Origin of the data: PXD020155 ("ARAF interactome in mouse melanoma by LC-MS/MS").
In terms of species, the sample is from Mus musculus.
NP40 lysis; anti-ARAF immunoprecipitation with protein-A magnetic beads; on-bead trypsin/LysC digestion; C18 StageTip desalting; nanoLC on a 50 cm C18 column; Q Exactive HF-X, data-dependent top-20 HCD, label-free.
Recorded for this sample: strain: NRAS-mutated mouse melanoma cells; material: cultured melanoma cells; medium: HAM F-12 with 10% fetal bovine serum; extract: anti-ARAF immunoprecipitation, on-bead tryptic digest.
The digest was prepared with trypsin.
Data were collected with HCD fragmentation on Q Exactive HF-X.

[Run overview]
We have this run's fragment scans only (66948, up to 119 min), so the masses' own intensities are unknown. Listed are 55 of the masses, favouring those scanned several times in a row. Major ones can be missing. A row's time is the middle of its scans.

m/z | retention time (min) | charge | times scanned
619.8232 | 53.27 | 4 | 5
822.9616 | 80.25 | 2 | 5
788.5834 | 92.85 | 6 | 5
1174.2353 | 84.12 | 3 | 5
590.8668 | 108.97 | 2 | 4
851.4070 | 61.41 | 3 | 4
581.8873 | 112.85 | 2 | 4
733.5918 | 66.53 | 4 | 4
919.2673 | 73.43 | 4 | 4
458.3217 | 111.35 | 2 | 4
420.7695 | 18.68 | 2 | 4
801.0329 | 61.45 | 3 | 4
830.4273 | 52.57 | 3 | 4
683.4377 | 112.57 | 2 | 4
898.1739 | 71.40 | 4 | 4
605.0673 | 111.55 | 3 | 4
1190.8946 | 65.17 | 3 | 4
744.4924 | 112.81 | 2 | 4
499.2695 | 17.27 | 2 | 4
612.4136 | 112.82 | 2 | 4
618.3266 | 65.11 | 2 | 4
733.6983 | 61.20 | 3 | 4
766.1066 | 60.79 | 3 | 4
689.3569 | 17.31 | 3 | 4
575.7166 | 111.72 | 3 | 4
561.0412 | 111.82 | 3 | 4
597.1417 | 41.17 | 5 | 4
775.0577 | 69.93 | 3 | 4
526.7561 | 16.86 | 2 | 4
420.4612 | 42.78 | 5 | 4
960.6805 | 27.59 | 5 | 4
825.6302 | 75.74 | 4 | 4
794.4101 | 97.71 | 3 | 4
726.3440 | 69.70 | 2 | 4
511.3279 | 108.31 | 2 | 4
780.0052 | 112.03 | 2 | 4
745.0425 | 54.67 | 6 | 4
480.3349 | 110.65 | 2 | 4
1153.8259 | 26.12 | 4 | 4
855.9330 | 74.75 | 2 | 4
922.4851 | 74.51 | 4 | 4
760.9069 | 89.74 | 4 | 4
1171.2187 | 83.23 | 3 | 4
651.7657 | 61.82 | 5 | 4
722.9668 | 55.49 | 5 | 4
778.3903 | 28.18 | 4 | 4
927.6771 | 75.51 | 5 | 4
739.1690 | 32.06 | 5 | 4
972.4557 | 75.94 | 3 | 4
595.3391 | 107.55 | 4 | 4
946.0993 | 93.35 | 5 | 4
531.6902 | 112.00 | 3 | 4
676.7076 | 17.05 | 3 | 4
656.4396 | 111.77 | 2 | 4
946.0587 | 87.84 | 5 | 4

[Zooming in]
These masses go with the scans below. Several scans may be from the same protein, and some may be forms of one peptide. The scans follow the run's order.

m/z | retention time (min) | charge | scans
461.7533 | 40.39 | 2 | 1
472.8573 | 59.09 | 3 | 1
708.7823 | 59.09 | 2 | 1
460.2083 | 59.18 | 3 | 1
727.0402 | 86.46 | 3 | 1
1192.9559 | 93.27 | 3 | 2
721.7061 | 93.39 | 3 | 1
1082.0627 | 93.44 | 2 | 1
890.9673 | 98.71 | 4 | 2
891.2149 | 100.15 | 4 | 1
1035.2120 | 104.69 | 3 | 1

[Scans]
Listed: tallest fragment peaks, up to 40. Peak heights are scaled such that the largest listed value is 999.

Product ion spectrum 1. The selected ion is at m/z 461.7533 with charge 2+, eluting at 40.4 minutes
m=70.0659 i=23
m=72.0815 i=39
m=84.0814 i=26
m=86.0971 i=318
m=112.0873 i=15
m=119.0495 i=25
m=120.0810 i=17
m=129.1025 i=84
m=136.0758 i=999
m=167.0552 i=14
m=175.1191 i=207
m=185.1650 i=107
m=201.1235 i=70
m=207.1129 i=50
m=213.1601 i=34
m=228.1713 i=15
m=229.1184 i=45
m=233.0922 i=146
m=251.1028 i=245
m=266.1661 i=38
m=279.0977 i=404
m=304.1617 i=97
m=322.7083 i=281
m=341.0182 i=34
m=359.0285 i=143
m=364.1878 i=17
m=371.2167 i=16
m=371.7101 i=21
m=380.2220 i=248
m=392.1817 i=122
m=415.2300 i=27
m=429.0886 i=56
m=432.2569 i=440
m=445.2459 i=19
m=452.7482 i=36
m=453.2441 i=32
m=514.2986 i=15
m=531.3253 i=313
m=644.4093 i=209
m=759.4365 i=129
Interpreted peaks:
72.0815 → imm. V
84.0814 → imm. K-NH3
86.0971 → imm. L/I
112.0873 → imm. R-NH3
136.0758 → imm. Y
175.1191 → y1
185.1650 → int LV-CO
201.1235 → int DL-CO
213.1601 → int LV
228.1713 → int VK
229.1184 → int DL
251.1028 → a2
266.1661 → y4 2+
279.0977 → b2
304.1617 → y2
322.7083 → y5 2+
364.1878 → a3
371.2167 → y6-H2O 2+
371.7101 → y6-NH3 2+
380.2220 → y6 2+
392.1817 → b3
415.2300 → y3-NH3
432.2569 → y3
452.7482 → prec-H2O 2+
453.2441 → prec-NH3 2+
514.2986 → y4-NH3
531.3253 → y4
644.4093 → y5
759.4365 → y6
ID: YDLVKER
How sure: 99%
From: 2-oxoglutarate dehydrogenase-like, mitochondrial (Ogdhl, B2RXT3)

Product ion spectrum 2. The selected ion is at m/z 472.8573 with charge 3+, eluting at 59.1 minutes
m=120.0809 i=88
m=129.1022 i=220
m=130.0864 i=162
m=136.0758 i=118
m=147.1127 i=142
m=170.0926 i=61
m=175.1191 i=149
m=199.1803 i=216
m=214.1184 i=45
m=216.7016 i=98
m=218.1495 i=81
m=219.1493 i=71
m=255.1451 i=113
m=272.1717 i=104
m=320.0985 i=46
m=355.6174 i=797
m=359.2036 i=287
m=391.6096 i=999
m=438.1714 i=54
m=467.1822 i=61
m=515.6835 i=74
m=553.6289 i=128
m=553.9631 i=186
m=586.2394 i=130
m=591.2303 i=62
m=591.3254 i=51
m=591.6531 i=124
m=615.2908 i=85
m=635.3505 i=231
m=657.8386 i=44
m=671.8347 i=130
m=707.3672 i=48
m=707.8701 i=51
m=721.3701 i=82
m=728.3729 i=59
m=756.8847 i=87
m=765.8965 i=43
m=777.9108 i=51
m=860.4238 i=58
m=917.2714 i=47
Interpreted peaks:
136.0758 → imm. Y
175.1191 → y1
255.1451 → y2-NH3
272.1717 → y2
359.2036 → y3
467.1822 → prec-NH3 3+
586.2394 → y9 2+
635.3505 → y5
ID: NMGYYDYISPR, carrying a calcium ion in place of two protons (+37.947 Da) at an undetermined site
How sure: 90%
From: 2-oxoglutarate dehydrogenase-like, mitochondrial (Ogdhl, B2RXT3)

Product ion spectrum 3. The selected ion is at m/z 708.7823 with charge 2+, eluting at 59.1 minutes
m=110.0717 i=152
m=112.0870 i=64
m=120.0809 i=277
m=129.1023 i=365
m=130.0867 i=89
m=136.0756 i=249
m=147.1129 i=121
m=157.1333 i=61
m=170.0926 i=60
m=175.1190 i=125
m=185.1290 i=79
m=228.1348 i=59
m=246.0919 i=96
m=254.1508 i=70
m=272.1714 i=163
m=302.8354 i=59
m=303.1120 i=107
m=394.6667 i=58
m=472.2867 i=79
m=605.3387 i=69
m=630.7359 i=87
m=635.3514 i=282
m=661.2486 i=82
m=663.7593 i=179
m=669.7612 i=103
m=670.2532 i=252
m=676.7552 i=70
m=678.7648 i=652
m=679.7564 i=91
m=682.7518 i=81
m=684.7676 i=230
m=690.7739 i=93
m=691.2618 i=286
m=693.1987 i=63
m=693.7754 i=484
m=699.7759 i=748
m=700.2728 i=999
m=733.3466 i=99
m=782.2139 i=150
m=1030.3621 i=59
Same neutral mass as scan 2, in a different charge state and at about the same time. Shared peaks include that scan's y1, y2 and y5.
Interpreted peaks:
112.0870 → imm. R-NH3
136.0756 → imm. Y
175.1190 → y1
246.0919 → b2
272.1714 → y2
303.1120 → b3
394.6667 → y6 2+
472.2867 → y4
635.3514 → y5
699.7759 → prec-H2O 2+
700.2728 → prec-NH3 2+
782.2139 → b6
ID: NMGYYDYISPR with a calcium ion in place of two protons (+37.947 Da) (unlocalised)
How sure: 90%
From: 2-oxoglutarate dehydrogenase-like, mitochondrial (Ogdhl, B2RXT3)

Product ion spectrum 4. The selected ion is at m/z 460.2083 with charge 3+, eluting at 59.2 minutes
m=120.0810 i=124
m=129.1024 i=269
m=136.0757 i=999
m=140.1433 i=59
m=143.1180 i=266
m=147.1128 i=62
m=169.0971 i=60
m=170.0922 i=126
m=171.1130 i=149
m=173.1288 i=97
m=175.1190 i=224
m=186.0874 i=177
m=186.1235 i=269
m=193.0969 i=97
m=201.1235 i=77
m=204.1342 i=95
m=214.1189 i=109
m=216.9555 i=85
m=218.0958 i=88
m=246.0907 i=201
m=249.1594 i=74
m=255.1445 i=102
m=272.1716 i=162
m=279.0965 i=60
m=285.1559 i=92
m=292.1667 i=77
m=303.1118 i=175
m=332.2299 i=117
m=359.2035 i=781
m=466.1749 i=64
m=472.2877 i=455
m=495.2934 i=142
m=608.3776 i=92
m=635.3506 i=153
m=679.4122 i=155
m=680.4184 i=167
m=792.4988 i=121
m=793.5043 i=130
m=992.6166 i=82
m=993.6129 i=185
Compared with scan 3, this peptide measures about 37.95 Da lighter. The peaks in common include scan 3's b2, b3, y1, y2, y4 and y5.
Interpreted peaks:
136.0757 → imm. Y
173.1288 → int IS-CO
175.1190 → y1
201.1235 → int IS
218.0958 → a2
246.0907 → b2
255.1445 → y2-NH3
272.1716 → y2
279.0965 → int YD
303.1118 → b3
359.2035 → y3
466.1749 → b4
472.2877 → y4
635.3506 → y5
ID: NMGYYDYISPR
How sure: 99%
From: 2-oxoglutarate dehydrogenase-like, mitochondrial (Ogdhl, B2RXT3)
Further peaks fit a co-eluting peptide: VANVSLLALYKGK/3 at m/z 459.28, with y1 147.1128, b2 171.1130, y2 204.1342, b3 285.1559, y3 332.2299, y4 495.2934, y5 608.3776, y6 679.4122, y7 792.4988, y9 992.6166

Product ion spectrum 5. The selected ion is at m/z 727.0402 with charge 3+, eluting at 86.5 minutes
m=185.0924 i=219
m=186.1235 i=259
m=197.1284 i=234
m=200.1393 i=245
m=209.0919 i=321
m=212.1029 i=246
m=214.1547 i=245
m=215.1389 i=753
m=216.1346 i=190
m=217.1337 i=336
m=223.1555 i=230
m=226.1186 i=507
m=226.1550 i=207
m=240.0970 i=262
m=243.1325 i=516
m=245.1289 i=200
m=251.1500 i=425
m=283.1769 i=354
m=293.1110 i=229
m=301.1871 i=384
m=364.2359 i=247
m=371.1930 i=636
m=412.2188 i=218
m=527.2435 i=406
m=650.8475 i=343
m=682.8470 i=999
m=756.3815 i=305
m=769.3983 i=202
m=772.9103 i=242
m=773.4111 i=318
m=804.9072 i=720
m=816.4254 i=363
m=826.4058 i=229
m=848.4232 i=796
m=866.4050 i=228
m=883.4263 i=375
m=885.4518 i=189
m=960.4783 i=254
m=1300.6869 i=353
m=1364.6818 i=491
Interpreted peaks:
215.1389 → a2
243.1325 → b2
371.1930 → b3
650.8475 → y11-CH4SO 2+
682.8470 → y11 2+
756.3815 → y12 2+
772.9103 → y13-CH4SO 2+
773.4111 → y13-CH4SO 2+ 13C
804.9072 → y13 2+
816.4254 → y14-CH4SO 2+
848.4232 → y14 2+
960.4783 → y16-NH3 2+
1300.6869 → y11-CH4SO
1364.6818 → y11
ID: LEQISPFPFDLIM(ox)REAEK
How sure: 90%
From: 2-oxoglutarate dehydrogenase-like, mitochondrial (Ogdhl, B2RXT3)

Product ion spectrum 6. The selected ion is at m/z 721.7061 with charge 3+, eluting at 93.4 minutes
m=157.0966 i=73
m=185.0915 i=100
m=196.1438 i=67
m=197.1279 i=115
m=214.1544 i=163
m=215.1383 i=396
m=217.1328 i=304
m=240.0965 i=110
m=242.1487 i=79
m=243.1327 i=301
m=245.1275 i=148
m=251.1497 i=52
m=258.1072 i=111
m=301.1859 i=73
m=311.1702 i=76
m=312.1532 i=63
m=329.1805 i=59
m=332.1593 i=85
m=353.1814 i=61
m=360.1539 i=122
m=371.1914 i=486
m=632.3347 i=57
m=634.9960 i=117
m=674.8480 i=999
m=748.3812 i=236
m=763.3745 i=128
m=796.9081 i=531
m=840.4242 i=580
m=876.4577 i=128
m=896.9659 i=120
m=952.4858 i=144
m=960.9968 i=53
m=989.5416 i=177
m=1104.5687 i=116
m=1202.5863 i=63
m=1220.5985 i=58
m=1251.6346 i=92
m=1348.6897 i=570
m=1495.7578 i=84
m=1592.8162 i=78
Compared with scan 5, the neutral mass is about 16.00 Da lighter. Recurring here: scan 5's b2 and b3. Shifted by that mass, divided by the ion's charge: that scan's y11 to 1348.6897, y11 2+ to 674.8480, y12 2+ to 748.3812, y13 2+ to 796.9081, y14 2+ to 840.4242.
Interpreted peaks:
157.0966 → int SP-CO
185.0915 → int SP
214.1544 → int QI-CO
215.1383 → a2
217.1328 → int PF-CO
240.0965 → int EQ-H2O
242.1487 → int QI
243.1327 → b2
245.1275 → int PF
258.1072 → int EQ
329.1805 → y3-H2O
332.1593 → int SPF
353.1814 → b3-H2O
360.1539 → int PFD
371.1914 → b3
632.3347 → y5
674.8480 → y11 2+
748.3812 → y12 2+
763.3745 → y6
796.9081 → y13 2+
840.4242 → y14 2+
876.4577 → y7
896.9659 → y15 2+
952.4858 → y16-NH3 2+
960.9968 → y16 2+
989.5416 → y8
1104.5687 → y9
1251.6346 → y10
1348.6897 → y11
1495.7578 → y12
1592.8162 → y13
ID: LEQISPFPFDLIMREAEK
How sure: 90%
From: 2-oxoglutarate dehydrogenase-like, mitochondrial (Ogdhl, B2RXT3)

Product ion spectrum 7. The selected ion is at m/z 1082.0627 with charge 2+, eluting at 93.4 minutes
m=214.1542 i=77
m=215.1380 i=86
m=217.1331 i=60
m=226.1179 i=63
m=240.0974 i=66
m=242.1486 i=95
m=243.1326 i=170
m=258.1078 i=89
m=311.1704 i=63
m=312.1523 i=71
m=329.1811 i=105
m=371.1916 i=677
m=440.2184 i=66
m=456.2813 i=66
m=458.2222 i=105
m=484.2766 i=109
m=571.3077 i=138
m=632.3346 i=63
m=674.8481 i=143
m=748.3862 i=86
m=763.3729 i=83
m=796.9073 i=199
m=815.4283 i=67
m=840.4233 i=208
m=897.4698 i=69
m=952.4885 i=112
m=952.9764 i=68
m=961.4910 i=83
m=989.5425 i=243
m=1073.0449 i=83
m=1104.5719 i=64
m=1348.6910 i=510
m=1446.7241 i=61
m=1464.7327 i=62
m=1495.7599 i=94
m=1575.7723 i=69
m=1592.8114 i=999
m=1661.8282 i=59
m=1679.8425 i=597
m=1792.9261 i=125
Same neutral mass as scan 6, at another charge and at about the same time. Shared peaks include scan 6's y9, y11, y11 2+, y12, y12 2+, y13, y13 2+ and y14 2+.
Interpreted peaks:
214.1542 → int QI-CO
215.1380 → a2
240.0974 → int EQ-H2O
242.1486 → int QI
243.1326 → b2
258.1078 → int EQ
329.1811 → y3-H2O
371.1916 → b3
456.2813 → a4
458.2222 → y4-H2O
484.2766 → b4
571.3077 → b5
632.3346 → y5
674.8481 → y11 2+
748.3862 → y12 2+
763.3729 → y6
796.9073 → y13 2+
815.4283 → b7
840.4233 → y14 2+
952.4885 → y16-NH3 2+
989.5425 → y8
1073.0449 → prec-H2O 2+
1104.5719 → y9
1348.6910 → y11
1495.7599 → y12
1575.7723 → y13-NH3
1592.8114 → y13
1661.8282 → y14-H2O
1679.8425 → y14
1792.9261 → y15
ID: LEQISPFPFDLIMREAEK
How sure: 99%
From: 2-oxoglutarate dehydrogenase-like, mitochondrial (Ogdhl, B2RXT3)

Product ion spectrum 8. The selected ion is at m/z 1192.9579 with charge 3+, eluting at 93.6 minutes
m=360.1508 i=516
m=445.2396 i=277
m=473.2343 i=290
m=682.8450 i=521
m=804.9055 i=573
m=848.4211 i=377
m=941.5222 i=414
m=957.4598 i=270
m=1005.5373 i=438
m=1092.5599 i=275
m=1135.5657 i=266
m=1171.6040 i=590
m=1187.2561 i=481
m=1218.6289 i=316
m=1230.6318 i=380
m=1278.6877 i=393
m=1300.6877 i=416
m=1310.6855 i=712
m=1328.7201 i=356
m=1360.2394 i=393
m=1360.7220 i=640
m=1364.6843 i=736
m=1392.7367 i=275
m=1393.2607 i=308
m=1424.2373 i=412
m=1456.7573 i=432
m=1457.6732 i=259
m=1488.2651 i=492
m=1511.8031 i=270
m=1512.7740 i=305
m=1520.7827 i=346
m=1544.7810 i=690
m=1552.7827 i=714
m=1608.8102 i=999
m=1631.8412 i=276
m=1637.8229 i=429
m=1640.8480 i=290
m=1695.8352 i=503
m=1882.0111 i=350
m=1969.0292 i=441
Against scan 5, this peptide measures about 1397.75 Da heavier. The peaks in common include that scan's y11, y11 2+, y13 2+ and y14 2+.
Interpreted peaks:
360.1508 → b4
445.2396 → a5
473.2343 → b5
682.8450 → y11 2+
804.9055 → y13 2+
848.4211 → y14 2+
957.4598 → b9
1005.5373 → y8
1218.6289 → y20 2+
1278.6877 → y22-CH4SO 2+
1300.6877 → y11-CH4SO
1310.6855 → y22 2+
1364.6843 → y11
1424.2373 → y24 2+
1488.2651 → y25 2+
1511.8031 → b14
1608.8102 → y13
1631.8412 → y14-CH4SO
1640.8480 → b15
1695.8352 → y14
1882.0111 → b17
1969.0292 → b18
ID: SSQGLEQQVAITRLEQISPFPFDLIM(ox)REAEK
How sure: 90%
From: 2-oxoglutarate dehydrogenase-like, mitochondrial (Ogdhl, B2RXT3)

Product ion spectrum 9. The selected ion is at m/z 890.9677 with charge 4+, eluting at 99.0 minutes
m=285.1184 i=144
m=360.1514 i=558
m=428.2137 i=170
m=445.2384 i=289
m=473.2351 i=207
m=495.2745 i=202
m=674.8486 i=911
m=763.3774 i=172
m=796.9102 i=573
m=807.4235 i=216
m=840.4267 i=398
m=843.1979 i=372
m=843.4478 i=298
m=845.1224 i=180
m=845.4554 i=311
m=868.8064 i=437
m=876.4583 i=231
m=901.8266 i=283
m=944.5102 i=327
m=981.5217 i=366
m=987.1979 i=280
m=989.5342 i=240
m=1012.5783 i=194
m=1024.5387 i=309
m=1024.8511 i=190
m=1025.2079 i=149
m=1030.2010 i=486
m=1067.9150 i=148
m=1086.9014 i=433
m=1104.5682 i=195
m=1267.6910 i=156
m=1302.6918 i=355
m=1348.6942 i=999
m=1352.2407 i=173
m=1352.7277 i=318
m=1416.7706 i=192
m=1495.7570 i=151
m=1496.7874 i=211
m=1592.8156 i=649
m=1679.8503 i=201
Relative to scan 8, the neutral mass is about 16.01 Da lighter. Shared peaks include that scan's b4 and b5. Shifted by that mass, divided by the ion's charge: that scan's y8 to 989.5342, y11 to 1348.6942, y11 2+ to 674.8486, y13 to 1592.8156, y13 2+ to 796.9102.
Interpreted peaks:
285.1184 → b3-H2O
360.1514 → b4
428.2137 → int QGLE
445.2384 → a5
473.2351 → b5
495.2745 → y8 2+
674.8486 → y11 2+
763.3774 → y6
796.9102 → y13 2+
807.4235 → y20 3+
840.4267 → y14 2+
845.1224 → y21 3+
845.4554 → y21 3+ 13C
868.8064 → y22 3+
876.4583 → y7
901.8266 → y23 3+
944.5102 → y24 3+
987.1979 → y25 3+
989.5342 → y8
1024.5387 → b19-H2O 2+
1030.2010 → y26 3+
1067.9150 → y27 3+
1086.9014 → y28 3+
1104.5682 → y9
1302.6918 → y22 2+
1348.6942 → y11
1352.2407 → y23 2+
1495.7570 → y12
1592.8156 → y13
1679.8503 → y14
ID: SSQGLEQQVAITRLEQISPFPFDLIMREAEK
How sure: 99%
From: 2-oxoglutarate dehydrogenase-like, mitochondrial (Ogdhl, B2RXT3)

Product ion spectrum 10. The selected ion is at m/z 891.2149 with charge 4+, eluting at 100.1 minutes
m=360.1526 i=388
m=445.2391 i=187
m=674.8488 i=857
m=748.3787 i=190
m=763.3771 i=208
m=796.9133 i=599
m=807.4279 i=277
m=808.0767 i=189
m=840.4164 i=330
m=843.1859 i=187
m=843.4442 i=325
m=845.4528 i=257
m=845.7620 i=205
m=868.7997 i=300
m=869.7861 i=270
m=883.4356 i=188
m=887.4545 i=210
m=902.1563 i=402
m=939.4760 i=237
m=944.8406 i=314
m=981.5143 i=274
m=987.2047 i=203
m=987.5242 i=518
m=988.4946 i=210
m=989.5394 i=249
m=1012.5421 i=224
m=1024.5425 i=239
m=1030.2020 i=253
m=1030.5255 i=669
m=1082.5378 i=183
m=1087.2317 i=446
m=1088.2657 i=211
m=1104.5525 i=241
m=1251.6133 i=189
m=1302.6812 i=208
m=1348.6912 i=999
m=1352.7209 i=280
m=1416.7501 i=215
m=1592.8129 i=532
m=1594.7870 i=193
Interpreted peaks:
360.1526 → b4
674.8488 → y11 2+
748.3787 → y12 2+
763.3771 → y6
796.9133 → y13 2+
807.4279 → y20 3+
840.4164 → y14 2+
868.7997 → y22 3+
987.2047 → y25 3+
989.5394 → y8
1024.5425 → b19-H2O 2+
1030.2020 → y26 3+
1104.5525 → y9
1302.6812 → y22 2+
1348.6912 → y11
1592.8129 → y13
ID: SSQGLEQQVAITRLEQISPFPFDLIMREAEK at M+1
How sure: 45%
Other possibilities: SSQGLEQQVAITRLEQ(deam)ISPFPFDLIMREAEK, 25%; SSQGLEQQ(deam)VAITRLEQISPFPFDLIMREAEK, 10%
From: 2-oxoglutarate dehydrogenase-like, mitochondrial (Ogdhl, B2RXT3)

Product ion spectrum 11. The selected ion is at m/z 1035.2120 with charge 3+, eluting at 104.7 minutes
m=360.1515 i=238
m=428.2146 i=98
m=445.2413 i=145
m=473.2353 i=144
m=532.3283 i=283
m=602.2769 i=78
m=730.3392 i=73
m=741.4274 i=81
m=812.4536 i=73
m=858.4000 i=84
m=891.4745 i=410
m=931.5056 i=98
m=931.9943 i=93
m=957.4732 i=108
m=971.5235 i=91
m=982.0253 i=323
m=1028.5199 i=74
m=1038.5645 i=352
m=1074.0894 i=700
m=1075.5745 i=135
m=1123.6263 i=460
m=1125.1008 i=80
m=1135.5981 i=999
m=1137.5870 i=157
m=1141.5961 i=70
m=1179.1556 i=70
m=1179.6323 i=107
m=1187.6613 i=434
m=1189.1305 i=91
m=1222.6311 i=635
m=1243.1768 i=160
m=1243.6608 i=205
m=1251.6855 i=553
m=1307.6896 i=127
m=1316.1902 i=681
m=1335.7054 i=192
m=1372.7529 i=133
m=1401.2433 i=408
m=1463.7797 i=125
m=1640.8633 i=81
Relative to scan 9, this peptide measures about 457.23 Da lighter. Recurring here: that scan's b4 and b5. Moved by the same mass, divided by the ion's charge: scan 9's y11 to 891.4745 (y7 here), y13 to 1135.5981 (y9 here), y14 to 1222.6311 (y10 here), y22 2+ to 1074.0894 (y18 2+ here), y23 2+ to 1123.6263 (y19 2+ here).
Interpreted peaks:
360.1515 → b4
428.2146 → int QGLE
445.2413 → a5
473.2353 → b5
532.3283 → y4
602.2769 → b6
730.3392 → b7
858.4000 → b8
891.4745 → y7
931.5056 → y15 2+
957.4732 → b9
982.0253 → y16 2+
1028.5199 → b10
1038.5645 → y8
1074.0894 → y18 2+
1123.6263 → y19 2+
1135.5981 → y9
1141.5961 → b11
1179.1556 → y20-NH3 2+
1187.6613 → y20 2+
1222.6311 → y10
1243.1768 → y21-NH3 2+
1251.6855 → y21 2+
1307.6896 → y22-NH3 2+
1316.1902 → y22 2+
1335.7054 → y11
1372.7529 → y23 2+
1401.2433 → y24 2+
1463.7797 → y12
1640.8633 → b15
ID: SSQGLEQQVAITRLEQISPFPFDLIMR
How sure: 99%
From: 2-oxoglutarate dehydrogenase-like, mitochondrial (Ogdhl, B2RXT3)

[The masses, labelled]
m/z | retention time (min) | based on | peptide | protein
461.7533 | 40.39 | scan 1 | YDLVKER | Ogdhl
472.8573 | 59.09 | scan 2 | NMGYYDYISPR + a calcium ion in place of two protons (+37.947 Da) (site open) | Ogdhl
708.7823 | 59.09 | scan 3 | NMGYYDYISPR, carrying a calcium ion in place of two protons (+37.947 Da) at an undetermined site | Ogdhl
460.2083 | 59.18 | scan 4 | NMGYYDYISPR | Ogdhl
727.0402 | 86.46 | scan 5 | LEQISPFPFDLIM(ox)REAEK | Ogdhl
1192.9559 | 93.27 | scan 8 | SSQGLEQQVAITRLEQISPFPFDLIM(ox)REAEK | Ogdhl
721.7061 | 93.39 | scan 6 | LEQISPFPFDLIMREAEK | Ogdhl
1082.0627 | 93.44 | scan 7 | LEQISPFPFDLIMREAEK | Ogdhl
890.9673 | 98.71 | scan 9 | SSQGLEQQVAITRLEQISPFPFDLIMREAEK | Ogdhl
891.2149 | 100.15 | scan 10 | SSQGLEQQVAITRLEQISPFPFDLIMREAEK at M+1 (modification uncertain) | Ogdhl
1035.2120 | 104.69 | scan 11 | SSQGLEQQVAITRLEQISPFPFDLIMR | Ogdhl

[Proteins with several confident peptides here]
- Scans 1, 2, 3, 4, 5, 6, 7, 8, 9, 10 and 11: 5 peptides of 2-oxoglutarate dehydrogenase-like, mitochondrial (Ogdhl, B2RXT3). These scans cover residues 896-933 and 948-958 of its 1010 residues.